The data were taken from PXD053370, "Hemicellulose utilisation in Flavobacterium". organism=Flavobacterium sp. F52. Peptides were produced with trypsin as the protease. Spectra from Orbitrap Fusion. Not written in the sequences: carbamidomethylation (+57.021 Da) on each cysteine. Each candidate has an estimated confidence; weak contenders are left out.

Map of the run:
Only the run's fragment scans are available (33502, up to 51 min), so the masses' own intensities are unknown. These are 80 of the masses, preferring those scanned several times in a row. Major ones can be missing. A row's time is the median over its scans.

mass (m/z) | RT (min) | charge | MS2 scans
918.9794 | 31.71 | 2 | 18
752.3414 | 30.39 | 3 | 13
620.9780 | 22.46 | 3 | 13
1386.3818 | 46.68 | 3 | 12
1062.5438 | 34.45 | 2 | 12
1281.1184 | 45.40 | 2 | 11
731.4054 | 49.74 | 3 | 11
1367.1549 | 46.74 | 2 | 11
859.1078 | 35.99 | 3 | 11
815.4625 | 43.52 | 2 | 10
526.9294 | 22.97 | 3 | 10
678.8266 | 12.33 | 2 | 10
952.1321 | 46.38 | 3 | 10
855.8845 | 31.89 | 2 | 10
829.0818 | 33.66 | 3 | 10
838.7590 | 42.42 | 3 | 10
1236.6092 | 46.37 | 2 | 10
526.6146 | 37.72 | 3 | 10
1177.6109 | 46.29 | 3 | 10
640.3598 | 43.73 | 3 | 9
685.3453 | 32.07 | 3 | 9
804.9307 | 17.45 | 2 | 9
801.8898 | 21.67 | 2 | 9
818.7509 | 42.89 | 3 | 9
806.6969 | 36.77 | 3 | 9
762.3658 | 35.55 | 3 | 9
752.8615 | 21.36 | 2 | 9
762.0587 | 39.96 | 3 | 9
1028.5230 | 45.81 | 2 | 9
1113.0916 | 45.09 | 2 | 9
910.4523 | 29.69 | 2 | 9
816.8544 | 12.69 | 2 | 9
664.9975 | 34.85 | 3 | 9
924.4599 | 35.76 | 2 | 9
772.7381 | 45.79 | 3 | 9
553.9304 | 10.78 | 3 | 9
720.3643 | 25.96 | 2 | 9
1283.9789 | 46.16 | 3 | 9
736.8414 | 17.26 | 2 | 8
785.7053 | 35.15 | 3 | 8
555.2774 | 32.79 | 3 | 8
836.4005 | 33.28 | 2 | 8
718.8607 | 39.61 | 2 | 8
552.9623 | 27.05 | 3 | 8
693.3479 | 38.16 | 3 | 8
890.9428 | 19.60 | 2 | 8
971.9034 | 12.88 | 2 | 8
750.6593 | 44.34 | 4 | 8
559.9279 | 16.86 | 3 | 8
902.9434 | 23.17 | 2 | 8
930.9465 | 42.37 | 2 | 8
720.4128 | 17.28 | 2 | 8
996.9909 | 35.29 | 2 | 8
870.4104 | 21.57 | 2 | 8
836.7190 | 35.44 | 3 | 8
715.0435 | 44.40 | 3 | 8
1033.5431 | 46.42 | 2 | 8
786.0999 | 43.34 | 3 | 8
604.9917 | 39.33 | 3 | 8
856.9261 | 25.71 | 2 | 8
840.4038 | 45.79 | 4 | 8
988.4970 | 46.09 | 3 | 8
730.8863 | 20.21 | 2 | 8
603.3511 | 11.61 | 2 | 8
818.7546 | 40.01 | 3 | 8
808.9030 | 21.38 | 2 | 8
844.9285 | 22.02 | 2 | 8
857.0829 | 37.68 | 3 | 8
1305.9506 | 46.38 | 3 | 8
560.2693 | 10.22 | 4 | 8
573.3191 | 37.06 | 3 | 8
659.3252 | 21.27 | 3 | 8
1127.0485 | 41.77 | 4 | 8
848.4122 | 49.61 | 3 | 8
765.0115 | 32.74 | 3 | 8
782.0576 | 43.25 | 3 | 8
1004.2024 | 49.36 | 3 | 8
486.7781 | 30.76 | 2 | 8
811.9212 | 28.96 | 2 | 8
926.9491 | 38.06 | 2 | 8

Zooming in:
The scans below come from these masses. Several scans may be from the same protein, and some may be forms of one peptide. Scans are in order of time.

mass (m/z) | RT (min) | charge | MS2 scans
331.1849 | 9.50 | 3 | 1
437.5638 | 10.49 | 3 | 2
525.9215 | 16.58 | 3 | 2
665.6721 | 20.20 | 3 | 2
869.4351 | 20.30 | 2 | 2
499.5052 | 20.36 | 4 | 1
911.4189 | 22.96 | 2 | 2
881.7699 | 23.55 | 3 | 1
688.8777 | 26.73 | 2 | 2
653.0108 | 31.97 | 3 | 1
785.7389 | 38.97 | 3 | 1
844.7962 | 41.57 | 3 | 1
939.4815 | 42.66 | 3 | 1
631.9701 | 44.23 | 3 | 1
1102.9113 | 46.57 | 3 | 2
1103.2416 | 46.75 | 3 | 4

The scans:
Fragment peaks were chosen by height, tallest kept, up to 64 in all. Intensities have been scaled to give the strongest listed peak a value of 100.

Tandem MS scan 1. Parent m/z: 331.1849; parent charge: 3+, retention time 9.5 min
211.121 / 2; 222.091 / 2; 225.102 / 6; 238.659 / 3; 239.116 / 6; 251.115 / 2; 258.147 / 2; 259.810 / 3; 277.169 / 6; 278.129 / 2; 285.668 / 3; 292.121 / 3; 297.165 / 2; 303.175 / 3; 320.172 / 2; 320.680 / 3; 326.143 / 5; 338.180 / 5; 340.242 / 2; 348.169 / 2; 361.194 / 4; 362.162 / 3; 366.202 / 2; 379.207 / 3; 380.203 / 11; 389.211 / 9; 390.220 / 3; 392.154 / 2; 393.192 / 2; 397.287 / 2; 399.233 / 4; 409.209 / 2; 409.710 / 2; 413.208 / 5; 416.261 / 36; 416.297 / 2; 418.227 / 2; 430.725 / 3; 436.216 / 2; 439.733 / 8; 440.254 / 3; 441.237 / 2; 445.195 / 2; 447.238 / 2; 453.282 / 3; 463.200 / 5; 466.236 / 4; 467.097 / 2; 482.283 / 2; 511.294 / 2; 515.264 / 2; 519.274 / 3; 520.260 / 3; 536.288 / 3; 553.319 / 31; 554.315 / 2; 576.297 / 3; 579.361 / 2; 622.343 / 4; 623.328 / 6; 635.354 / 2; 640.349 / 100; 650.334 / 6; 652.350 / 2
Top hit: LTHSHLQR (secure, 99%)
Matched peaks:
211.121 / 2 = internal TH-CO; 222.091 / 2 = ?; 225.102 / 6 = ?; 238.659 / 3 = ?; 239.116 / 6 = internal TH; 251.115 / 2 = ?; 258.147 / 2 = ?; 259.810 / 3 = y6 3+; 277.169 / 6 = ?; 278.129 / 2 = ?; 285.668 / 3 = ?; 292.121 / 3 = ?; 297.165 / 2 = ?; 303.175 / 3 = y2; 320.172 / 2 = internal SHL-H2O; 320.680 / 3 = y5 2+; 326.143 / 5 = internal THS; 338.180 / 5 = internal SHL; 340.242 / 2 = ?; 348.169 / 2 = ?; 361.194 / 4 = ?; 362.162 / 3 = ?; 366.202 / 2 = ?; 379.207 / 3 = internal HLQ; 380.203 / 11 = y6-H2O 2+; 389.211 / 9 = y6 2+; 390.220 / 3 = ?; 392.154 / 2 = ?; 393.192 / 2 = ?; 397.287 / 2 = ?; 399.233 / 4 = y3-NH3; 409.209 / 2 = ?; 409.710 / 2 = ?; 413.208 / 5 = ?; 416.261 / 36 = y3; 416.297 / 2 = ?; 418.227 / 2 = ?; 430.725 / 3 = y7-H2O 2+; 436.216 / 2 = ?; 439.733 / 8 = y7 2+; 440.254 / 3 = ?; 441.237 / 2 = ?; 445.195 / 2 = ?; 447.238 / 2 = ?; 453.282 / 3 = ?; 463.200 / 5 = ?; 466.236 / 4 = ?; 467.097 / 2 = ?; 482.283 / 2 = ?; 511.294 / 2 = ?; 515.264 / 2 = ?; 519.274 / 3 = ?; 520.260 / 3 = ?; 536.288 / 3 = y4-NH3; 553.319 / 31 = y4; 554.315 / 2 = ?; 576.297 / 3 = b5; 579.361 / 2 = ?; 622.343 / 4 = y5-H2O; 623.328 / 6 = y5-NH3; 635.354 / 2 = ?; 640.349 / 100 = y5; 650.334 / 6 = ?; 652.350 / 2 = ?

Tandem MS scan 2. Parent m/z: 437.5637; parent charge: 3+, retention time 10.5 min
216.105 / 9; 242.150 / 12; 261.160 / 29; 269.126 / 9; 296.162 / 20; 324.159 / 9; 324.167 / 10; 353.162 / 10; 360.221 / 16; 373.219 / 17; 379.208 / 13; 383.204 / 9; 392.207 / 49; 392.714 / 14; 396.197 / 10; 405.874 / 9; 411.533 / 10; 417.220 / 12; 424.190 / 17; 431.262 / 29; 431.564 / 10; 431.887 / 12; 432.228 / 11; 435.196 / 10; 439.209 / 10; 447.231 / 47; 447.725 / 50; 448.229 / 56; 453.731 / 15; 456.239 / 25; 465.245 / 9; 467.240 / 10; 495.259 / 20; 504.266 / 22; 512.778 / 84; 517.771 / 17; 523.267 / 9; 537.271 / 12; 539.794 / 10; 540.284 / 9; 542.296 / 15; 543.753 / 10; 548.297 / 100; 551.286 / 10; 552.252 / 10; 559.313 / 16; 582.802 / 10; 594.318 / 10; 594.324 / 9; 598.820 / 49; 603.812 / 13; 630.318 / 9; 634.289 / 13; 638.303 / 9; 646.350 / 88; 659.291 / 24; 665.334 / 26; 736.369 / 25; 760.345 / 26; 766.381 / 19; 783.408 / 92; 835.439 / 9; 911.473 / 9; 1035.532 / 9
Top hit: NTALQHSQAVNK (secure, 99%)
Protein: LemA family protein (NU08_1251, A0A444W1I9, Flavobacterium anhuiense)
Matched peaks:
216.105 / 9 = ?; 242.150 / 12 = internal LQ; 261.160 / 29 = y2; 269.126 / 9 = b3-H2O; 296.162 / 20 = ?; 324.159 / 9 = ?; 324.167 / 10 = b6-H2O 2+; 353.162 / 10 = ?; 360.221 / 16 = y3; 373.219 / 17 = ?; 379.208 / 13 = internal LQH; 383.204 / 9 = y7-H2O 2+; 392.207 / 49 = y7 2+; 392.714 / 14 = ?; 396.197 / 10 = ?; 405.874 / 9 = ?; 411.533 / 10 = ?; 417.220 / 12 = ?; 424.190 / 17 = internal HSQA; 431.262 / 29 = y4; 431.564 / 10 = prec-H2O 3+; 431.887 / 12 = prec-NH3 3+; 432.228 / 11 = ?; 435.196 / 10 = ?; 439.209 / 10 = ?; 447.231 / 47 = y8-H2O 2+; 447.725 / 50 = y8-NH3 2+; 448.229 / 56 = y8-NH3 2+ isotope; 453.731 / 15 = ?; 456.239 / 25 = y8 2+; 465.245 / 9 = ?; 467.240 / 10 = ?; 495.259 / 20 = ?; 504.266 / 22 = y9-NH3 2+; 512.778 / 84 = y9 2+; 517.771 / 17 = ?; 523.267 / 9 = ?; 537.271 / 12 = ?; 539.794 / 10 = y10-NH3 2+; 540.284 / 9 = ?; 542.296 / 15 = y5-NH3; 543.753 / 10 = ?; 548.297 / 100 = y10 2+; 551.286 / 10 = ?; 552.252 / 10 = ?; 559.313 / 16 = y5; 582.802 / 10 = b11 2+; 594.318 / 10 = ?; 594.324 / 9 = ?; 598.820 / 49 = y11 2+; 603.812 / 13 = ?; 630.318 / 9 = ?; 634.289 / 13 = ?; 638.303 / 9 = ?; 646.350 / 88 = y6; 659.291 / 24 = ?; 665.334 / 26 = b6; 736.369 / 25 = ?; 760.345 / 26 = ?; 766.381 / 19 = y7-NH3; 783.408 / 92 = y7; 835.439 / 9 = ?; 911.473 / 9 = y8; 1035.532 / 9 = ?

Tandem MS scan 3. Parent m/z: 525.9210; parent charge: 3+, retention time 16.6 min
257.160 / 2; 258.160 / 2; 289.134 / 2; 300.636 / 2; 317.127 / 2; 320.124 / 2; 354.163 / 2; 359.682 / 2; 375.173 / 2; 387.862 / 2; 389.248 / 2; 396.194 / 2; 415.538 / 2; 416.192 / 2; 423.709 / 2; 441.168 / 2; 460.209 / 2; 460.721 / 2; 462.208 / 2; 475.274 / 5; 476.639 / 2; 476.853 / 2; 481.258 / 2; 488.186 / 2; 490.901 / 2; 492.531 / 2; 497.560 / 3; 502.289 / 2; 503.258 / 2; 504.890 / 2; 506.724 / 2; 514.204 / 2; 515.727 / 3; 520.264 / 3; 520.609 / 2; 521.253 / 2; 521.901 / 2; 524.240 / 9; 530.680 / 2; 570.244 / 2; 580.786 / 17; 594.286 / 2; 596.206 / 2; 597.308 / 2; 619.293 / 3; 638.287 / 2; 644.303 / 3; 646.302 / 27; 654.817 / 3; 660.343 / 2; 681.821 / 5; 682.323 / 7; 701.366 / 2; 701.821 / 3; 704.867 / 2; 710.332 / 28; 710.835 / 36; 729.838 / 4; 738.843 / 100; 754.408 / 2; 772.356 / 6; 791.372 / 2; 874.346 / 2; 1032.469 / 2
Top hit: VGGAMIQEEADSGRR (secure, 99%)
Matched peaks:
257.160 / 2 = ?; 258.160 / 2 = ?; 289.134 / 2 = ?; 300.636 / 2 = ?; 317.127 / 2 = internal GGAM; 320.124 / 2 = ?; 354.163 / 2 = ?; 359.682 / 2 = ?; 375.173 / 2 = ?; 387.862 / 2 = ?; 389.248 / 2 = ?; 396.194 / 2 = ?; 415.538 / 2 = ?; 416.192 / 2 = b5; 423.709 / 2 = ?; 441.168 / 2 = ?; 460.209 / 2 = y8 2+; 460.721 / 2 = ?; 462.208 / 2 = ?; 475.274 / 5 = y4; 476.639 / 2 = ?; 476.853 / 2 = ?; 481.258 / 2 = ?; 488.186 / 2 = ?; 490.901 / 2 = ?; 492.531 / 2 = ?; 497.560 / 3 = ?; 502.289 / 2 = ?; 503.258 / 2 = ?; 504.890 / 2 = ?; 506.724 / 2 = ?; 514.204 / 2 = ?; 515.727 / 3 = y9-NH3 2+; 520.264 / 3 = ?; 520.609 / 2 = ?; 521.253 / 2 = ?; 521.901 / 2 = ?; 524.240 / 9 = y9 2+; 530.680 / 2 = ?; 570.244 / 2 = ?; 580.786 / 17 = y10 2+; 594.286 / 2 = ?; 596.206 / 2 = ?; 597.308 / 2 = ?; 619.293 / 3 = ?; 638.287 / 2 = ?; 644.303 / 3 = y6-NH3; 646.302 / 27 = y11 2+; 654.817 / 3 = ?; 660.343 / 2 = ?; 681.821 / 5 = y12 2+; 682.323 / 7 = y12 2+ isotope; 701.366 / 2 = ?; 701.821 / 3 = y13-NH3 2+; 704.867 / 2 = ?; 710.332 / 28 = y13 2+; 710.835 / 36 = y13 2+ isotope; 729.838 / 4 = y14-H2O 2+; 738.843 / 100 = y14 2+; 754.408 / 2 = ?; 772.356 / 6 = y7-H2O; 791.372 / 2 = ?; 874.346 / 2 = ?; 1032.469 / 2 = ?

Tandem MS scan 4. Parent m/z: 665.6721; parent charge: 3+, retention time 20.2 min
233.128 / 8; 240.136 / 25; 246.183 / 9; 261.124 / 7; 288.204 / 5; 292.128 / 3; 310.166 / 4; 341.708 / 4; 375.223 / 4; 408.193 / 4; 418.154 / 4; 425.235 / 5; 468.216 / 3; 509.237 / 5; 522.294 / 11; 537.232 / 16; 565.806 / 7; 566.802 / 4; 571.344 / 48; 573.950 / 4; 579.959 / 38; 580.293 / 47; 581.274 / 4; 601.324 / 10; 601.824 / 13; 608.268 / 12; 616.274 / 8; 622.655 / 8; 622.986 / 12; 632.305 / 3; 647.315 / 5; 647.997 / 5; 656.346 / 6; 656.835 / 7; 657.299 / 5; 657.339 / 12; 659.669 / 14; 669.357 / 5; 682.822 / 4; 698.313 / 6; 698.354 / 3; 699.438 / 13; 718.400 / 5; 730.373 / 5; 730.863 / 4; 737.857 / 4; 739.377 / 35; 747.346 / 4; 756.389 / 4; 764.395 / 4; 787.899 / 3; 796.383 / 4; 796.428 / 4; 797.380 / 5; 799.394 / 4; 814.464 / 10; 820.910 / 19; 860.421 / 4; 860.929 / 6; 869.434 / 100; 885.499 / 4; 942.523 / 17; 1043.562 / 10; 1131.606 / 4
Top hit: EKPYFEASTGADKPVEVK (secure, 99%)
Protein: LemA family protein (NU08_1251, A0A444W1I9, Flavobacterium anhuiense)
Matched peaks:
233.128 / 8 = internal PY-CO; 240.136 / 25 = b2-H2O; 246.183 / 9 = y2; 261.124 / 7 = internal PY; 288.204 / 5 = ?; 292.128 / 3 = ?; 310.166 / 4 = ?; 341.708 / 4 = y6-NH3 2+; 375.223 / 4 = y3; 408.193 / 4 = internal PYF; 418.154 / 4 = ?; 425.235 / 5 = ?; 468.216 / 3 = ?; 509.237 / 5 = ?; 522.294 / 11 = y10 2+; 537.232 / 16 = internal PYFE; 565.806 / 7 = y11 2+; 566.802 / 4 = ?; 571.344 / 48 = y5; 573.950 / 4 = ?; 579.959 / 38 = y16 3+; 580.293 / 47 = y16 3+ isotope; 581.274 / 4 = ?; 601.324 / 10 = y12 2+; 601.824 / 13 = y12 2+ isotope; 608.268 / 12 = internal PYFEA; 616.274 / 8 = ?; 622.655 / 8 = y17 3+; 622.986 / 12 = y17 3+ isotope; 632.305 / 3 = ?; 647.315 / 5 = b5-H2O; 647.997 / 5 = ?; 656.346 / 6 = ?; 656.835 / 7 = y13-H2O 2+; 657.299 / 5 = ?; 657.339 / 12 = ?; 659.669 / 14 = prec-H2O 3+; 669.357 / 5 = ?; 682.822 / 4 = ?; 698.313 / 6 = ?; 698.354 / 3 = ?; 699.438 / 13 = y6; 718.400 / 5 = ?; 730.373 / 5 = y14-H2O 2+; 730.863 / 4 = y14-NH3 2+; 737.857 / 4 = ?; 739.377 / 35 = y14 2+; 747.346 / 4 = ?; 756.389 / 4 = ?; 764.395 / 4 = ?; 787.899 / 3 = ?; 796.383 / 4 = ?; 796.428 / 4 = ?; 797.380 / 5 = ?; 799.394 / 4 = ?; 814.464 / 10 = y7; 820.910 / 19 = y15 2+; 860.421 / 4 = ?; 860.929 / 6 = y16-NH3 2+; 869.434 / 100 = y16 2+; 885.499 / 4 = y8; 942.523 / 17 = y9; 1043.562 / 10 = y10; 1131.606 / 4 = ?

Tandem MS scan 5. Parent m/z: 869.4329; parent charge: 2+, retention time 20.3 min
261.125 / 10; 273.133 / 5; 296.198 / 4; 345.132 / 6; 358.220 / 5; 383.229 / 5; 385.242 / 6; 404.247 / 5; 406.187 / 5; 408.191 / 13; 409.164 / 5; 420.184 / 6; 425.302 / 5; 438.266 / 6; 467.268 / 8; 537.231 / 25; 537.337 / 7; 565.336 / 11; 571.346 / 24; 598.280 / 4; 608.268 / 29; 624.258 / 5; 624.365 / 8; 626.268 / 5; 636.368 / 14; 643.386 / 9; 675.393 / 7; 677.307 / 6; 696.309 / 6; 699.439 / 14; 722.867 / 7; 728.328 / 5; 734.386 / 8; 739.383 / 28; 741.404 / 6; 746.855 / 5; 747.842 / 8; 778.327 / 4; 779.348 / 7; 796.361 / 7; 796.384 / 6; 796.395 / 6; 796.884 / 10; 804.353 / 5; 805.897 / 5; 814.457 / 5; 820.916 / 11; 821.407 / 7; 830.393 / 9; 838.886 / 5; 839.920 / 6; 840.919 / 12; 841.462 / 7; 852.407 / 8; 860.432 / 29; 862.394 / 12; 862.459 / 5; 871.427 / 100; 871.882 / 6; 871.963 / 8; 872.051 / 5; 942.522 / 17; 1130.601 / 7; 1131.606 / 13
Relative to scan 4, the neutral mass is about 257.14 Da lighter. Shared peaks include scan 4's y5, y6, y7, y9, y14 2+ and y15 2+.
Top hit: PYFEASTGADKPVEVK (secure, 99%)
Protein: LemA family protein (NU08_1251, A0A444W1I9, Flavobacterium anhuiense)
Matched peaks:
261.125 / 10 = b2; 273.133 / 5 = ?; 296.198 / 4 = ?; 345.132 / 6 = ?; 358.220 / 5 = ?; 383.229 / 5 = ?; 385.242 / 6 = ?; 404.247 / 5 = ?; 406.187 / 5 = ?; 408.191 / 13 = b3; 409.164 / 5 = ?; 420.184 / 6 = ?; 425.302 / 5 = ?; 438.266 / 6 = ?; 467.268 / 8 = ?; 537.231 / 25 = b4; 537.337 / 7 = ?; 565.336 / 11 = ?; 571.346 / 24 = y5; 598.280 / 4 = ?; 608.268 / 29 = b5; 624.258 / 5 = ?; 624.365 / 8 = ?; 626.268 / 5 = ?; 636.368 / 14 = ?; 643.386 / 9 = ?; 675.393 / 7 = ?; 677.307 / 6 = ?; 696.309 / 6 = ?; 699.439 / 14 = y6; 722.867 / 7 = ?; 728.328 / 5 = ?; 734.386 / 8 = ?; 739.383 / 28 = y14 2+; 741.404 / 6 = ?; 746.855 / 5 = b14 2+; 747.842 / 8 = ?; 778.327 / 4 = b7-H2O; 779.348 / 7 = ?; 796.361 / 7 = b7; 796.384 / 6 = b15 2+; 796.395 / 6 = ?; 796.884 / 10 = b15 2+ isotope; 804.353 / 5 = ?; 805.897 / 5 = ?; 814.457 / 5 = y7; 820.916 / 11 = y15 2+; 821.407 / 7 = ?; 830.393 / 9 = ?; 838.886 / 5 = ?; 839.920 / 6 = ?; 840.919 / 12 = ?; 841.462 / 7 = ?; 852.407 / 8 = ?; 860.432 / 29 = prec-H2O 2+; 862.394 / 12 = ?; 862.459 / 5 = ?; 871.427 / 100 = ?; 871.882 / 6 = ?; 871.963 / 8 = ?; 872.051 / 5 = ?; 942.522 / 17 = y9; 1130.601 / 7 = y11; 1131.606 / 13 = ?

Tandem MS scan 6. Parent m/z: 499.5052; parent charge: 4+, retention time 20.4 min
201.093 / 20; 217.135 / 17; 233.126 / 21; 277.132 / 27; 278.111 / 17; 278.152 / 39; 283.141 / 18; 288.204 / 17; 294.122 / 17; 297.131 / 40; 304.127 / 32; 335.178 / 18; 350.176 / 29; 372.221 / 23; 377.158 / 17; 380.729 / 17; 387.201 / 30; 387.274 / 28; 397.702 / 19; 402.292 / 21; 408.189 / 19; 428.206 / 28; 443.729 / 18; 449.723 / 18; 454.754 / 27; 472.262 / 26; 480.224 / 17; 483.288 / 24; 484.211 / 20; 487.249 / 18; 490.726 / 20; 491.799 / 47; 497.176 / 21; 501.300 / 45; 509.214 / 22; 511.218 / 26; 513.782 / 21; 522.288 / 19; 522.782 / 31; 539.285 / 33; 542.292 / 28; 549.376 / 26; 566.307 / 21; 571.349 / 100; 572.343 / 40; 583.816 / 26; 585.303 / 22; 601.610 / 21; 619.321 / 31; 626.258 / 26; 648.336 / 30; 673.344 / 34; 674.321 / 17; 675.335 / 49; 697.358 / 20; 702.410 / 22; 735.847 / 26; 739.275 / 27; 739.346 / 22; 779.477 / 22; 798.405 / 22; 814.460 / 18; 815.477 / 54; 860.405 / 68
Same neutral mass as scan 4, in a different charge state and at about the same time. Shared peaks include that scan's y5, y7 and y10 2+.
Top hit: EKPYFEASTGADKPVEVK (uncertain, 60%)
Protein: LemA family protein (NU08_1251, A0A444W1I9, Flavobacterium anhuiense), if the peptide is right
Matched peaks:
201.093 / 20 = ?; 217.135 / 17 = ?; 233.126 / 21 = ?; 277.132 / 27 = ?; 278.111 / 17 = ?; 278.152 / 39 = ?; 283.141 / 18 = ?; 288.204 / 17 = ?; 294.122 / 17 = ?; 297.131 / 40 = ?; 304.127 / 32 = ?; 335.178 / 18 = ?; 350.176 / 29 = ?; 372.221 / 23 = ?; 377.158 / 17 = ?; 380.729 / 17 = ?; 387.201 / 30 = ?; 387.274 / 28 = ?; 397.702 / 19 = ?; 402.292 / 21 = ?; 408.189 / 19 = ?; 428.206 / 28 = ?; 443.729 / 18 = ?; 449.723 / 18 = ?; 454.754 / 27 = ?; 472.262 / 26 = ?; 480.224 / 17 = ?; 483.288 / 24 = ?; 484.211 / 20 = ?; 487.249 / 18 = ?; 490.726 / 20 = ?; 491.799 / 47 = ?; 497.176 / 21 = ?; 501.300 / 45 = ?; 509.214 / 22 = ?; 511.218 / 26 = ?; 513.782 / 21 = y10-NH3 2+; 522.288 / 19 = y10 2+; 522.782 / 31 = ?; 539.285 / 33 = ?; 542.292 / 28 = ?; 549.376 / 26 = ?; 566.307 / 21 = ?; 571.349 / 100 = y5; 572.343 / 40 = ?; 583.816 / 26 = ?; 585.303 / 22 = ?; 601.610 / 21 = ?; 619.321 / 31 = ?; 626.258 / 26 = ?; 648.336 / 30 = ?; 673.344 / 34 = ?; 674.321 / 17 = ?; 675.335 / 49 = ?; 697.358 / 20 = ?; 702.410 / 22 = ?; 735.847 / 26 = ?; 739.275 / 27 = ?; 739.346 / 22 = ?; 779.477 / 22 = ?; 798.405 / 22 = ?; 814.460 / 18 = y7; 815.477 / 54 = ?; 860.405 / 68 = ?

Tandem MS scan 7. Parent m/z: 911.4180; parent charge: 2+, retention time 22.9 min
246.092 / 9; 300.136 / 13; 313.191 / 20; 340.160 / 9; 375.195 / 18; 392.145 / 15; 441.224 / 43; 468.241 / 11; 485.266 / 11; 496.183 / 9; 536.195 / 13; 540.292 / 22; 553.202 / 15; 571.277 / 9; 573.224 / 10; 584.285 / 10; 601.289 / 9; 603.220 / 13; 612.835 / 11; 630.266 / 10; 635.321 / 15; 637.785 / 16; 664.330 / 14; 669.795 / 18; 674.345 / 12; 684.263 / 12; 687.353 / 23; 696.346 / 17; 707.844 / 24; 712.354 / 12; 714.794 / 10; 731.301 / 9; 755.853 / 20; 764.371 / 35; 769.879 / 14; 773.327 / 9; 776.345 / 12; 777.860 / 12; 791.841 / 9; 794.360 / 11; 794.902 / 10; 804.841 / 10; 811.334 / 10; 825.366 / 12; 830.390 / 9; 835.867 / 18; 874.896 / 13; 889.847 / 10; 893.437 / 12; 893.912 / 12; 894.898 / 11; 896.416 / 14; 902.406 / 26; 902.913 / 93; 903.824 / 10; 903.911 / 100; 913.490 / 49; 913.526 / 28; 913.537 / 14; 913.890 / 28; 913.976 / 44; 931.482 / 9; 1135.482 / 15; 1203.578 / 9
Top hit: YMNSGPGNASGVFVHER (probable, 90%)
Matched peaks:
246.092 / 9 = ?; 300.136 / 13 = ?; 313.191 / 20 = ?; 340.160 / 9 = internal PGNA; 375.195 / 18 = ?; 392.145 / 15 = ?; 441.224 / 43 = y3; 468.241 / 11 = ?; 485.266 / 11 = ?; 496.183 / 9 = b4; 536.195 / 13 = ?; 540.292 / 22 = y4; 553.202 / 15 = b5; 571.277 / 9 = ?; 573.224 / 10 = ?; 584.285 / 10 = ?; 601.289 / 9 = ?; 603.220 / 13 = ?; 612.835 / 11 = ?; 630.266 / 10 = ?; 635.321 / 15 = y12 2+; 637.785 / 16 = ?; 664.330 / 14 = ?; 669.795 / 18 = ?; 674.345 / 12 = ?; 684.263 / 12 = ?; 687.353 / 23 = y5; 696.346 / 17 = ?; 707.844 / 24 = ?; 712.354 / 12 = ?; 714.794 / 10 = ?; 731.301 / 9 = ?; 755.853 / 20 = y15-NH3 2+; 764.371 / 35 = y15 2+; 769.879 / 14 = ?; 773.327 / 9 = ?; 776.345 / 12 = ?; 777.860 / 12 = ?; 791.841 / 9 = ?; 794.360 / 11 = ?; 794.902 / 10 = ?; 804.841 / 10 = ?; 811.334 / 10 = ?; 825.366 / 12 = ?; 830.390 / 9 = ?; 835.867 / 18 = ?; 874.896 / 13 = ?; 889.847 / 10 = ?; 893.437 / 12 = ?; 893.912 / 12 = ?; 894.898 / 11 = ?; 896.416 / 14 = ?; 902.406 / 26 = prec-H2O 2+; 902.913 / 93 = prec-NH3 2+; 903.824 / 10 = ?; 903.911 / 100 = ?; 913.490 / 49 = ?; 913.526 / 28 = ?; 913.537 / 14 = ?; 913.890 / 28 = ?; 913.976 / 44 = ?; 931.482 / 9 = ?; 1135.482 / 15 = b12; 1203.578 / 9 = ?

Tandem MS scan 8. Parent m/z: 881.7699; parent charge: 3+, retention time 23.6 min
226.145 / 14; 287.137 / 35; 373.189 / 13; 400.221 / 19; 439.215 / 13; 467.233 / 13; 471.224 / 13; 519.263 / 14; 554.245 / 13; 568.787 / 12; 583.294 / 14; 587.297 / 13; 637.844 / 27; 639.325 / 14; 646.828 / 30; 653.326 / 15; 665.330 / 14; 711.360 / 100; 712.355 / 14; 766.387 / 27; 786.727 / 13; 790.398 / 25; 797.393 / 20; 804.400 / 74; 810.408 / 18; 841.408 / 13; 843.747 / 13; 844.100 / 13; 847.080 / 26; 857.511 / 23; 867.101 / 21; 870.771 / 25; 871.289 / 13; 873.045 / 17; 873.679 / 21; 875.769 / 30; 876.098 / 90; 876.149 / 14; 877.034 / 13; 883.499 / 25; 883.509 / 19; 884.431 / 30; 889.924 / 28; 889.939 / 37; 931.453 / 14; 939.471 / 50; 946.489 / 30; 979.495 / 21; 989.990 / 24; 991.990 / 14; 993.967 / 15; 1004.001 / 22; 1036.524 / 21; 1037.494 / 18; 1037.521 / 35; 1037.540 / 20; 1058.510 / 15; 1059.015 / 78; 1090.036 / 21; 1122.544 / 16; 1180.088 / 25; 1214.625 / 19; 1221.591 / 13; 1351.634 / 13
Relative to scan 2, the neutral mass is about 1332.62 Da heavier. Recurring here: scan 2's b6. Moved by the same mass, divided by the ion's charge: scan 2's y7 2+ to 1058.51 (y18 2+ here), y8 2+ to 1122.54 (y19 2+ here), y10 2+ to 1214.63 (y21 2+ here).
Top hit: NTALQHSQAVNKEWGNVQTAYQR (secure, 99%)
Protein: LemA family protein (NU08_1251, A0A444W1I9, Flavobacterium anhuiense)
Matched peaks:
226.145 / 14 = ?; 287.137 / 35 = b3; 373.189 / 13 = ?; 400.221 / 19 = b4; 439.215 / 13 = ?; 467.233 / 13 = b9-H2O 2+; 471.224 / 13 = ?; 519.263 / 14 = ?; 554.245 / 13 = ?; 568.787 / 12 = ?; 583.294 / 14 = ?; 587.297 / 13 = ?; 637.844 / 27 = b12-H2O 2+; 639.325 / 14 = ?; 646.828 / 30 = b12 2+; 653.326 / 15 = ?; 665.330 / 14 = b6; 711.360 / 100 = b13 2+; 712.355 / 14 = ?; 766.387 / 27 = y6; 786.727 / 13 = ?; 790.398 / 25 = ?; 797.393 / 20 = y13 2+; 804.400 / 74 = b14 2+; 810.408 / 18 = ?; 841.408 / 13 = ?; 843.747 / 13 = ?; 844.100 / 13 = ?; 847.080 / 26 = ?; 857.511 / 23 = ?; 867.101 / 21 = ?; 870.771 / 25 = ?; 871.289 / 13 = ?; 873.045 / 17 = ?; 873.679 / 21 = ?; 875.769 / 30 = prec-H2O 3+; 876.098 / 90 = prec-NH3 3+; 876.149 / 14 = ?; 877.034 / 13 = ?; 883.499 / 25 = ?; 883.509 / 19 = ?; 884.431 / 30 = ?; 889.924 / 28 = ?; 889.939 / 37 = b16 2+; 931.453 / 14 = ?; 939.471 / 50 = b17 2+; 946.489 / 30 = y16 2+; 979.495 / 21 = y8; 989.990 / 24 = y17 2+; 991.990 / 14 = ?; 993.967 / 15 = ?; 1004.001 / 22 = ?; 1036.524 / 21 = y9; 1037.494 / 18 = ?; 1037.521 / 35 = ?; 1037.540 / 20 = ?; 1058.510 / 15 = y18 2+; 1059.015 / 78 = ?; 1090.036 / 21 = ?; 1122.544 / 16 = y19 2+; 1180.088 / 25 = ?; 1214.625 / 19 = y21 2+; 1221.591 / 13 = ?; 1351.634 / 13 = y11

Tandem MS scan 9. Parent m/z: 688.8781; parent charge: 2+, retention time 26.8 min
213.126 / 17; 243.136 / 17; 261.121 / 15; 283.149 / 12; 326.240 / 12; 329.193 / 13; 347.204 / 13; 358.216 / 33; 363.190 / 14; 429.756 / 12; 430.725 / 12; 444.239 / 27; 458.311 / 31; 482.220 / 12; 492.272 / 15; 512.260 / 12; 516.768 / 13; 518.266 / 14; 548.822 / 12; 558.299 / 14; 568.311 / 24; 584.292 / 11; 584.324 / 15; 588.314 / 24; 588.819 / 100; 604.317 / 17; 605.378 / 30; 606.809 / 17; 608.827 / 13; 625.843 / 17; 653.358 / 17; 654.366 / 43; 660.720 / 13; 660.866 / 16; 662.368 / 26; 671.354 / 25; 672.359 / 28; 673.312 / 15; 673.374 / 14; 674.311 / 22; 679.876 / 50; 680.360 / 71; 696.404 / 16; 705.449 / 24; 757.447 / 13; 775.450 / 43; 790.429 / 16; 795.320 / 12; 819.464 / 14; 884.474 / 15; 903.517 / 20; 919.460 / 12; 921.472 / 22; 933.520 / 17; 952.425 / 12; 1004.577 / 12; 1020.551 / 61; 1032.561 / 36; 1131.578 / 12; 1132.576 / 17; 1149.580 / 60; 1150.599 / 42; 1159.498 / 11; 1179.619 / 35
Top hit: KVESNDVFVAIR (secure, 99%)
Matched peaks:
213.126 / 17 = ?; 243.136 / 17 = ?; 261.121 / 15 = ?; 283.149 / 12 = ?; 326.240 / 12 = ?; 329.193 / 13 = ?; 347.204 / 13 = ?; 358.216 / 33 = ?; 363.190 / 14 = ?; 429.756 / 12 = ?; 430.725 / 12 = ?; 444.239 / 27 = b4; 458.311 / 31 = y4; 482.220 / 12 = ?; 492.272 / 15 = ?; 512.260 / 12 = ?; 516.768 / 13 = ?; 518.266 / 14 = ?; 548.822 / 12 = ?; 558.299 / 14 = b5; 568.311 / 24 = ?; 584.292 / 11 = ?; 584.324 / 15 = ?; 588.314 / 24 = ?; 588.819 / 100 = ?; 604.317 / 17 = ?; 605.378 / 30 = y5; 606.809 / 17 = ?; 608.827 / 13 = ?; 625.843 / 17 = ?; 653.358 / 17 = ?; 654.366 / 43 = ?; 660.720 / 13 = ?; 660.866 / 16 = ?; 662.368 / 26 = ?; 671.354 / 25 = ?; 672.359 / 28 = ?; 673.312 / 15 = b6; 673.374 / 14 = ?; 674.311 / 22 = ?; 679.876 / 50 = prec-H2O 2+; 680.360 / 71 = prec-NH3 2+; 696.404 / 16 = ?; 705.449 / 24 = ?; 757.447 / 13 = ?; 775.450 / 43 = ?; 790.429 / 16 = ?; 795.320 / 12 = ?; 819.464 / 14 = y7; 884.474 / 15 = ?; 903.517 / 20 = ?; 919.460 / 12 = b8; 921.472 / 22 = ?; 933.520 / 17 = y8; 952.425 / 12 = ?; 1004.577 / 12 = ?; 1020.551 / 61 = y9; 1032.561 / 36 = ?; 1131.578 / 12 = y10-H2O; 1132.576 / 17 = y10-NH3; 1149.580 / 60 = y10; 1150.599 / 42 = ?; 1159.498 / 11 = ?; 1179.619 / 35 = ?

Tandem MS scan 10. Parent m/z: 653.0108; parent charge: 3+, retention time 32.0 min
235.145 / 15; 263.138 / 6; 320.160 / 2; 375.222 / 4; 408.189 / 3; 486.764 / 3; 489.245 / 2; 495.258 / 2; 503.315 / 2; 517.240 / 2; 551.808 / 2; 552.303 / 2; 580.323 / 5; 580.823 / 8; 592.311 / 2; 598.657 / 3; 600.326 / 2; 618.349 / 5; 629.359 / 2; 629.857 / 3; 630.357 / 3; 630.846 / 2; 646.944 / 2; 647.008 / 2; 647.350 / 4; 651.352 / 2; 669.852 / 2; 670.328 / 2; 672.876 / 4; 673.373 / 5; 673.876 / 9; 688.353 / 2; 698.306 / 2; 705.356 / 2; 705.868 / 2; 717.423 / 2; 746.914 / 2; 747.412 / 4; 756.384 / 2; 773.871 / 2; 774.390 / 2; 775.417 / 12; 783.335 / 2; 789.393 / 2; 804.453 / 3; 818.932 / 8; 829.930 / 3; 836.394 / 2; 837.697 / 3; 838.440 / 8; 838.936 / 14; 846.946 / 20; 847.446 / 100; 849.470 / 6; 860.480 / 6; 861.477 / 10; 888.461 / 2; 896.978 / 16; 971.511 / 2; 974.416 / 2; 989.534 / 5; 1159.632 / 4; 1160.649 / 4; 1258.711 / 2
Top hit: no peptide assigned

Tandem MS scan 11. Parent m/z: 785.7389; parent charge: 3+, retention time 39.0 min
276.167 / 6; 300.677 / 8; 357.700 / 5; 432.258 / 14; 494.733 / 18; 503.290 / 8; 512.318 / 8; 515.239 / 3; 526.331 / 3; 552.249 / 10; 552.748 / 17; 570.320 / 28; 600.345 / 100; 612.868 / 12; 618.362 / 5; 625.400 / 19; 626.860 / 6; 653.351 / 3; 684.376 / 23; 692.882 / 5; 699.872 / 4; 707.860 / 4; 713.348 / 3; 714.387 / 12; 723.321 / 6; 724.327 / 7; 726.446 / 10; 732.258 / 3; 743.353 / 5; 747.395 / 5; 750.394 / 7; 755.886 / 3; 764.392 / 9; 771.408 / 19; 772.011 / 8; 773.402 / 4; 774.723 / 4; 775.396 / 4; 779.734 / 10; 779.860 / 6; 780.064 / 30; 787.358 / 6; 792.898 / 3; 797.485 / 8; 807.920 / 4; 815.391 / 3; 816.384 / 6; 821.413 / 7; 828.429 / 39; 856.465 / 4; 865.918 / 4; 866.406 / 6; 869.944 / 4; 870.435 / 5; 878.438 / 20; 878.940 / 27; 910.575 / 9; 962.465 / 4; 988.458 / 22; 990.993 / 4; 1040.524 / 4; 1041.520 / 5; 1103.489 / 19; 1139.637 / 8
Top hit: VKGNLLTALNDIDCGGNPAGVTR (secure, 99%)
Matched peaks:
276.167 / 6 = y2; 300.677 / 8 = y6 2+; 357.700 / 5 = y7 2+; 432.258 / 14 = y4; 494.733 / 18 = y10 2+; 503.290 / 8 = y5; 512.318 / 8 = b5; 515.239 / 3 = ?; 526.331 / 3 = ?; 552.249 / 10 = y11 2+; 552.748 / 17 = ?; 570.320 / 28 = b11 2+; 600.345 / 100 = y6; 612.868 / 12 = ?; 618.362 / 5 = b12-NH3 2+; 625.400 / 19 = b6; 626.860 / 6 = b12 2+; 653.351 / 3 = ?; 684.376 / 23 = b13 2+; 692.882 / 5 = ?; 699.872 / 4 = ?; 707.860 / 4 = ?; 713.348 / 3 = ?; 714.387 / 12 = y7; 723.321 / 6 = y14 2+; 724.327 / 7 = ?; 726.446 / 10 = b7; 732.258 / 3 = ?; 743.353 / 5 = ?; 747.395 / 5 = ?; 750.394 / 7 = ?; 755.886 / 3 = b14-NH3 2+; 764.392 / 9 = b14 2+; 771.408 / 19 = y8; 772.011 / 8 = ?; 773.402 / 4 = ?; 774.723 / 4 = ?; 775.396 / 4 = ?; 779.734 / 10 = prec-H2O 3+; 779.860 / 6 = y15 2+; 780.064 / 30 = prec-NH3 3+; 787.358 / 6 = ?; 792.898 / 3 = b15 2+; 797.485 / 8 = b8; 807.920 / 4 = ?; 815.391 / 3 = y16 2+; 816.384 / 6 = ?; 821.413 / 7 = b16 2+; 828.429 / 39 = y9; 856.465 / 4 = ?; 865.918 / 4 = y17 2+; 866.406 / 6 = ?; 869.944 / 4 = ?; 870.435 / 5 = ?; 878.438 / 20 = b17 2+; 878.940 / 27 = b17 2+ isotope; 910.575 / 9 = b9; 962.465 / 4 = b19 2+; 988.458 / 22 = y10; 990.993 / 4 = b20 2+; 1040.524 / 4 = b21 2+; 1041.520 / 5 = ?; 1103.489 / 19 = y11; 1139.637 / 8 = b11

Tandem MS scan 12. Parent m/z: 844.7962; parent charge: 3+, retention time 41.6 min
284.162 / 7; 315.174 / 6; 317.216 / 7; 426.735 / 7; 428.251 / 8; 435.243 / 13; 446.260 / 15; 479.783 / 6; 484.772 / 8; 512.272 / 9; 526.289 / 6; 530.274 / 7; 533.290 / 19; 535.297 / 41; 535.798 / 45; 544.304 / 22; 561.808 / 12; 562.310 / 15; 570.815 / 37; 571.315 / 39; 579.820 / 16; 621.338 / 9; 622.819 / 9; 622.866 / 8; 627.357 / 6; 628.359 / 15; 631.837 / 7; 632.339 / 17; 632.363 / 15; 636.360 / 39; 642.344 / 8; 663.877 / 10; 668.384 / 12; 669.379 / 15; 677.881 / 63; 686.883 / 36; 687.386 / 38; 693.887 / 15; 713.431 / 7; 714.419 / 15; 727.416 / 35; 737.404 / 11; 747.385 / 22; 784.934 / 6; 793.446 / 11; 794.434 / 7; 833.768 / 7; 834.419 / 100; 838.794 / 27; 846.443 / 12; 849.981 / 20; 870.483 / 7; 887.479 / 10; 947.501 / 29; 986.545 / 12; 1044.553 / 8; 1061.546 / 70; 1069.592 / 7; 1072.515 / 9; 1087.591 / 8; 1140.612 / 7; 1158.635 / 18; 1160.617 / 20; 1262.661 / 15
Top hit: KVAESLGTTVTALTVNISDVSELGK (secure, 99%)
Protein: Electron transfer flavoprotein alpha subunit apoprotein (SAMN02927916_0458, A0ABY0L8D6, Flavobacterium anhuiense)
Matched peaks:
284.162 / 7 = ?; 315.174 / 6 = ?; 317.216 / 7 = y3; 426.735 / 7 = ?; 428.251 / 8 = b4; 435.243 / 13 = b9-H2O 2+; 446.260 / 15 = y4; 479.783 / 6 = ?; 484.772 / 8 = b10-H2O 2+; 512.272 / 9 = ?; 526.289 / 6 = ?; 530.274 / 7 = ?; 533.290 / 19 = y5; 535.297 / 41 = b11-H2O 2+; 535.798 / 45 = b11-NH3 2+; 544.304 / 22 = b11 2+; 561.808 / 12 = ?; 562.310 / 15 = ?; 570.815 / 37 = b12-H2O 2+; 571.315 / 39 = b12-NH3 2+; 579.820 / 16 = b12 2+; 621.338 / 9 = ?; 622.819 / 9 = y12-NH3 2+; 622.866 / 8 = ?; 627.357 / 6 = b13-H2O 2+; 628.359 / 15 = b6; 631.837 / 7 = ?; 632.339 / 17 = ?; 632.363 / 15 = y6; 636.360 / 39 = b13 2+; 642.344 / 8 = ?; 663.877 / 10 = ?; 668.384 / 12 = ?; 669.379 / 15 = ?; 677.881 / 63 = b14-H2O 2+; 686.883 / 36 = b14 2+; 687.386 / 38 = b14 2+ isotope; 693.887 / 15 = ?; 713.431 / 7 = ?; 714.419 / 15 = ?; 727.416 / 35 = b15-H2O 2+; 737.404 / 11 = ?; 747.385 / 22 = y7; 784.934 / 6 = b16-NH3 2+; 793.446 / 11 = b16 2+; 794.434 / 7 = ?; 833.768 / 7 = ?; 834.419 / 100 = y8; 838.794 / 27 = prec-H2O 3+; 846.443 / 12 = ?; 849.981 / 20 = b17 2+; 870.483 / 7 = ?; 887.479 / 10 = b9; 947.501 / 29 = y9; 986.545 / 12 = b10; 1044.553 / 8 = y21-NH3 2+; 1061.546 / 70 = y10; 1069.592 / 7 = b11-H2O; 1072.515 / 9 = ?; 1087.591 / 8 = b11; 1140.612 / 7 = b12-H2O; 1158.635 / 18 = b12; 1160.617 / 20 = y11; 1262.661 / 15 = ?

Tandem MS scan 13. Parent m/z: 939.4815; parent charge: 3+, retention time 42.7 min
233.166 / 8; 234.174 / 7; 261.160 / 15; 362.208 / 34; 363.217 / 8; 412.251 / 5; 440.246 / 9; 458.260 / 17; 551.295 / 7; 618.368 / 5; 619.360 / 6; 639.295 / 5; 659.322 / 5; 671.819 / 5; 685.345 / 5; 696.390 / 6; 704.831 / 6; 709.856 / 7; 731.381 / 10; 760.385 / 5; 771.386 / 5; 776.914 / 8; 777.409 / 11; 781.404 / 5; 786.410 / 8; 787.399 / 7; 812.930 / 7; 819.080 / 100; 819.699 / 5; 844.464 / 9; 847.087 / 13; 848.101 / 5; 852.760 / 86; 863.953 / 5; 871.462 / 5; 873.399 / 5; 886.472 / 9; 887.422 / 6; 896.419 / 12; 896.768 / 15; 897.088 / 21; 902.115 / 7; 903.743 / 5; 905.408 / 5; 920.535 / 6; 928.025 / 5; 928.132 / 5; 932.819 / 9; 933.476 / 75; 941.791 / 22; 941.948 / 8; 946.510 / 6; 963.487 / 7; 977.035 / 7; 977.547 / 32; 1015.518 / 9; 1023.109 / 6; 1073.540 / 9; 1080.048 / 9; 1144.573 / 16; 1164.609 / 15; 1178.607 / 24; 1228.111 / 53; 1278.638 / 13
Top hit: IFTPAQEMQFAGHPIIGTSWVLMNK (probable, 90%)
Matched peaks:
233.166 / 8 = a2; 234.174 / 7 = ?; 261.160 / 15 = b2; 362.208 / 34 = b3; 363.217 / 8 = ?; 412.251 / 5 = ?; 440.246 / 9 = ?; 458.260 / 17 = ?; 551.295 / 7 = ?; 618.368 / 5 = ?; 619.360 / 6 = ?; 639.295 / 5 = ?; 659.322 / 5 = ?; 671.819 / 5 = ?; 685.345 / 5 = ?; 696.390 / 6 = ?; 704.831 / 6 = ?; 709.856 / 7 = ?; 731.381 / 10 = ?; 760.385 / 5 = ?; 771.386 / 5 = ?; 776.914 / 8 = y14 2+; 777.409 / 11 = y14 2+ isotope; 781.404 / 5 = ?; 786.410 / 8 = ?; 787.399 / 7 = b7; 812.930 / 7 = ?; 819.080 / 100 = y22 3+; 819.699 / 5 = ?; 844.464 / 9 = ?; 847.087 / 13 = ?; 848.101 / 5 = ?; 852.760 / 86 = y23 3+; 863.953 / 5 = ?; 871.462 / 5 = ?; 873.399 / 5 = ?; 886.472 / 9 = ?; 887.422 / 6 = ?; 896.419 / 12 = ?; 896.768 / 15 = ?; 897.088 / 21 = ?; 902.115 / 7 = ?; 903.743 / 5 = ?; 905.408 / 5 = ?; 920.535 / 6 = ?; 928.025 / 5 = ?; 928.132 / 5 = ?; 932.819 / 9 = ?; 933.476 / 75 = prec-H2O 3+; 941.791 / 22 = ?; 941.948 / 8 = ?; 946.510 / 6 = ?; 963.487 / 7 = ?; 977.035 / 7 = ?; 977.547 / 32 = ?; 1015.518 / 9 = y18 2+; 1023.109 / 6 = ?; 1073.540 / 9 = ?; 1080.048 / 9 = y19 2+; 1144.573 / 16 = ?; 1164.609 / 15 = ?; 1178.607 / 24 = ?; 1228.111 / 53 = y22 2+; 1278.638 / 13 = b23 2+

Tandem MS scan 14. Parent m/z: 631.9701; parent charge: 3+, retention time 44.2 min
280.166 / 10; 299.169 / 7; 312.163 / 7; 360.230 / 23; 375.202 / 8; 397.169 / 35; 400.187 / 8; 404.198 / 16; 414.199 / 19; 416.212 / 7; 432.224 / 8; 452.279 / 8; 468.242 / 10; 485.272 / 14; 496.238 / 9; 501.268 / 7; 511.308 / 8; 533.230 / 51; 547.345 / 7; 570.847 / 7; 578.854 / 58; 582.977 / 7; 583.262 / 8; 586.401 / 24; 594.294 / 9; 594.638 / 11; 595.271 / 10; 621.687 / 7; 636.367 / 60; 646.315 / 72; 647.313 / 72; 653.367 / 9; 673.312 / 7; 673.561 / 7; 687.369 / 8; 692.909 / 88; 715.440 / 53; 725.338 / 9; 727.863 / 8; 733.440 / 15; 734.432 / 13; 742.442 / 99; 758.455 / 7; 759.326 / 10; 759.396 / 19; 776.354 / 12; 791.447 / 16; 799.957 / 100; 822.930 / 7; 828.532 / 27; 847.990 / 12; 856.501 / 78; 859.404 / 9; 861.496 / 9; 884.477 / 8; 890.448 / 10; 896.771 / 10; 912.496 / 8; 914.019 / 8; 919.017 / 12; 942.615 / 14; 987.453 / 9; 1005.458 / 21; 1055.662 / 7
Top hit: GAQFVDSAIDMIIENDR (probable, 90%)
Matched peaks:
280.166 / 10 = ?; 299.169 / 7 = ?; 312.163 / 7 = ?; 360.230 / 23 = ?; 375.202 / 8 = ?; 397.169 / 35 = ?; 400.187 / 8 = ?; 404.198 / 16 = b4; 414.199 / 19 = ?; 416.212 / 7 = ?; 432.224 / 8 = ?; 452.279 / 8 = ?; 468.242 / 10 = ?; 485.272 / 14 = ?; 496.238 / 9 = ?; 501.268 / 7 = ?; 511.308 / 8 = ?; 533.230 / 51 = y4; 547.345 / 7 = ?; 570.847 / 7 = ?; 578.854 / 58 = ?; 582.977 / 7 = ?; 583.262 / 8 = ?; 586.401 / 24 = ?; 594.294 / 9 = ?; 594.638 / 11 = ?; 595.271 / 10 = ?; 621.687 / 7 = ?; 636.367 / 60 = ?; 646.315 / 72 = y5; 647.313 / 72 = ?; 653.367 / 9 = ?; 673.312 / 7 = ?; 673.561 / 7 = ?; 687.369 / 8 = ?; 692.909 / 88 = ?; 715.440 / 53 = ?; 725.338 / 9 = ?; 727.863 / 8 = ?; 733.440 / 15 = ?; 734.432 / 13 = ?; 742.442 / 99 = ?; 758.455 / 7 = ?; 759.326 / 10 = b8-NH3; 759.396 / 19 = y6; 776.354 / 12 = b8; 791.447 / 16 = ?; 799.957 / 100 = ?; 822.930 / 7 = ?; 828.532 / 27 = ?; 847.990 / 12 = ?; 856.501 / 78 = ?; 859.404 / 9 = ?; 861.496 / 9 = ?; 884.477 / 8 = ?; 890.448 / 10 = y7; 896.771 / 10 = ?; 912.496 / 8 = ?; 914.019 / 8 = ?; 919.017 / 12 = ?; 942.615 / 14 = ?; 987.453 / 9 = b10-NH3; 1005.458 / 21 = y8; 1055.662 / 7 = ?

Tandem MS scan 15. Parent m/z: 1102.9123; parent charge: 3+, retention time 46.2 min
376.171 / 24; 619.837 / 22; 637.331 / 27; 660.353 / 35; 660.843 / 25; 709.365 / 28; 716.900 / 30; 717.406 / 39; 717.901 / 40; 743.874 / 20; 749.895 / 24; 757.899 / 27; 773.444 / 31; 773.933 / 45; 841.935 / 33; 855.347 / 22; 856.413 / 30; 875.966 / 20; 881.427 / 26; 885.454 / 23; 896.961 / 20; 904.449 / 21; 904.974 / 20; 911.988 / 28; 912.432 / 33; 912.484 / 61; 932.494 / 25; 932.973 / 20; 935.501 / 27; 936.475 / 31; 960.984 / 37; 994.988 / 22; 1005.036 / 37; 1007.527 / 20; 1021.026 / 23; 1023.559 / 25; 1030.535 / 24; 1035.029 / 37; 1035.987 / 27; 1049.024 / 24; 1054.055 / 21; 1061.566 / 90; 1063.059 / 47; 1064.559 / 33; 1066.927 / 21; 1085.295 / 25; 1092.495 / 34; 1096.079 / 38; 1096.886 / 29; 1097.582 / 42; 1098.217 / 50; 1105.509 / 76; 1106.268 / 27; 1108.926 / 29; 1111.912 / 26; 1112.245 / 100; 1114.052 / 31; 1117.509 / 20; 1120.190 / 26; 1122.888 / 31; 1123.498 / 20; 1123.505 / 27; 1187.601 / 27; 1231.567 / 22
Top hit: LNGLRPVTAGPENLINYWISYNLQNATFK (probable, 90%)
Matched peaks:
376.171 / 24 = ?; 619.837 / 22 = ?; 637.331 / 27 = ?; 660.353 / 35 = b13 2+; 660.843 / 25 = ?; 709.365 / 28 = ?; 716.900 / 30 = b14 2+; 717.406 / 39 = b14 2+ isotope; 717.901 / 40 = b14 2+ 2nd isotope; 743.874 / 20 = ?; 749.895 / 24 = ?; 757.899 / 27 = ?; 773.444 / 31 = b15 2+; 773.933 / 45 = ?; 841.935 / 33 = ?; 855.347 / 22 = ?; 856.413 / 30 = ?; 875.966 / 20 = ?; 881.427 / 26 = y14 2+; 885.454 / 23 = ?; 896.961 / 20 = ?; 904.449 / 21 = ?; 904.974 / 20 = ?; 911.988 / 28 = b17 2+; 912.432 / 33 = ?; 912.484 / 61 = b17 2+ isotope; 932.494 / 25 = ?; 932.973 / 20 = ?; 935.501 / 27 = y8; 936.475 / 31 = ?; 960.984 / 37 = ?; 994.988 / 22 = ?; 1005.036 / 37 = b18 2+; 1007.527 / 20 = ?; 1021.026 / 23 = ?; 1023.559 / 25 = ?; 1030.535 / 24 = ?; 1035.029 / 37 = ?; 1035.987 / 27 = ?; 1049.024 / 24 = ?; 1054.055 / 21 = ?; 1061.566 / 90 = b19 2+; 1063.059 / 47 = ?; 1064.559 / 33 = ?; 1066.927 / 21 = ?; 1085.295 / 25 = ?; 1092.495 / 34 = ?; 1096.079 / 38 = b20-H2O 2+; 1096.886 / 29 = ?; 1097.582 / 42 = ?; 1098.217 / 50 = ?; 1105.509 / 76 = ?; 1106.268 / 27 = ?; 1108.926 / 29 = ?; 1111.912 / 26 = ?; 1112.245 / 100 = ?; 1114.052 / 31 = ?; 1117.509 / 20 = ?; 1120.190 / 26 = ?; 1122.888 / 31 = ?; 1123.498 / 20 = ?; 1123.505 / 27 = ?; 1187.601 / 27 = ?; 1231.567 / 22 = ?

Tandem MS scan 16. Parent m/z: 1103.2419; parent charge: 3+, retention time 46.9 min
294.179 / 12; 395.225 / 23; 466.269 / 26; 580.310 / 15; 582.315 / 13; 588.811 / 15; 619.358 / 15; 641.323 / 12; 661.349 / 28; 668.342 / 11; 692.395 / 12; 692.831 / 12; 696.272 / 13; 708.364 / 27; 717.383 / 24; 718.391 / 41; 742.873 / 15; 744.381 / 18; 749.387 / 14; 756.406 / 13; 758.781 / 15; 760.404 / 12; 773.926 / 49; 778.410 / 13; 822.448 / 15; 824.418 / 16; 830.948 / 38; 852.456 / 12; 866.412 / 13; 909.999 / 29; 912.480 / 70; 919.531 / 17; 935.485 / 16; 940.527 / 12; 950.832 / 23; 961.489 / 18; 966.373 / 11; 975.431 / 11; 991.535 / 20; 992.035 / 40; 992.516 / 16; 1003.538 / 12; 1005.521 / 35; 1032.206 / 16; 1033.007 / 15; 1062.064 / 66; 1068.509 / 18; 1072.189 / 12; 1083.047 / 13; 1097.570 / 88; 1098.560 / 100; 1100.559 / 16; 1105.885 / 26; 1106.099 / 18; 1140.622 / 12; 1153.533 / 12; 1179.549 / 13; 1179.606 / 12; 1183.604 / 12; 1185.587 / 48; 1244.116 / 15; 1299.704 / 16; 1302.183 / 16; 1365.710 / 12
Against scan 15, this peptide measures about 0.99 Da heavier. Recurring here: that scan's y8. Moved by the same mass, divided by the ion's charge: that scan's b14 2+ to 717.38, b15 2+ to 773.93, b17 2+ to 912.48, b18 2+ to 1005.52, b19 2+ to 1062.06.
Top hit: LN[+0.9840]GLRPVTAGPENLINYWISYNLQNATFK (probable, 90%); else LNGLRPVTAGPEN[+0.9840]LINYWISYNLQNATFK (outside chance, 5%)
Matched peaks (first sequence):
294.179 / 12 = y2; 395.225 / 23 = y3; 466.269 / 26 = y4; 580.310 / 15 = y5; 582.315 / 13 = ?; 588.811 / 15 = ?; 619.358 / 15 = ?; 641.323 / 12 = y11-NH3 2+; 661.349 / 28 = ?; 668.342 / 11 = ?; 692.395 / 12 = ?; 692.831 / 12 = ?; 696.272 / 13 = ?; 708.364 / 27 = y6; 717.383 / 24 = b14 2+; 718.391 / 41 = ?; 742.873 / 15 = y12 2+; 744.381 / 18 = ?; 749.387 / 14 = ?; 756.406 / 13 = ?; 758.781 / 15 = ?; 760.404 / 12 = ?; 773.926 / 49 = b15 2+; 778.410 / 13 = ?; 822.448 / 15 = b16-NH3 2+; 824.418 / 16 = y13 2+; 830.948 / 38 = b16 2+; 852.456 / 12 = ?; 866.412 / 13 = ?; 909.999 / 29 = ?; 912.480 / 70 = b17 2+; 919.531 / 17 = ?; 935.485 / 16 = y8; 940.527 / 12 = ?; 950.832 / 23 = ?; 961.489 / 18 = ?; 966.373 / 11 = ?; 975.431 / 11 = ?; 991.535 / 20 = ?; 992.035 / 40 = ?; 992.516 / 16 = ?; 1003.538 / 12 = ?; 1005.521 / 35 = b18 2+; 1032.206 / 16 = ?; 1033.007 / 15 = ?; 1062.064 / 66 = b19 2+; 1068.509 / 18 = ?; 1072.189 / 12 = ?; 1083.047 / 13 = ?; 1097.570 / 88 = prec-NH3 3+; 1098.560 / 100 = y9; 1100.559 / 16 = ?; 1105.885 / 26 = ?; 1106.099 / 18 = ?; 1140.622 / 12 = ?; 1153.533 / 12 = ?; 1179.549 / 13 = ?; 1179.606 / 12 = ?; 1183.604 / 12 = ?; 1185.587 / 48 = y10; 1244.116 / 15 = b22 2+; 1299.704 / 16 = ?; 1302.183 / 16 = ?; 1365.710 / 12 = ?

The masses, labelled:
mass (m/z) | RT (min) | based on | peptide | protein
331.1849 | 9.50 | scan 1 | LTHSHLQR | -
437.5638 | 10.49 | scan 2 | NTALQHSQAVNK | LemA family protein (A0A444W1I9)
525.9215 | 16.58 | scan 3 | VGGAMIQEEADSGRR | -
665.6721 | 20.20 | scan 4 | EKPYFEASTGADKPVEVK | LemA family protein (A0A444W1I9)
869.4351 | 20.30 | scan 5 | PYFEASTGADKPVEVK | LemA family protein (A0A444W1I9)
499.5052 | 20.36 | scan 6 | EKPYFEASTGADKPVEVK (uncertain) | LemA family protein (A0A444W1I9), if the peptide is right
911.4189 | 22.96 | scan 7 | YMNSGPGNASGVFVHER | -
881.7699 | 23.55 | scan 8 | NTALQHSQAVNKEWGNVQTAYQR | LemA family protein (A0A444W1I9)
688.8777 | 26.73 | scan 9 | KVESNDVFVAIR | -
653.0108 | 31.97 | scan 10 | unknown | -
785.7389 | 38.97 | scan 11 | VKGNLLTALNDIDCGGNPAGVTR | -
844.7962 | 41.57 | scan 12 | KVAESLGTTVTALTVNISDVSELGK | Electron transfer flavoprotein alpha subunit apoprotein (A0ABY0L8D6)
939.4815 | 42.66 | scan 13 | IFTPAQEMQFAGHPIIGTSWVLMNK | -
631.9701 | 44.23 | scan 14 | GAQFVDSAIDMIIENDR | -
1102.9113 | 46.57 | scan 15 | LNGLRPVTAGPENLINYWISYNLQNATFK | -
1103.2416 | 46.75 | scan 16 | LN[+0.9840]GLRPVTAGPENLINYWISYNLQNATFK (site uncertain) | -

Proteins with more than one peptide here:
- Scans 2, 4, 5 and 8: 4 peptides of LemA family protein (NU08_1251, A0A444W1I9, Flavobacterium anhuiense). These scans cover residues 27-49 and 176-193 of its 194 residues. Scan 6 may belong here too.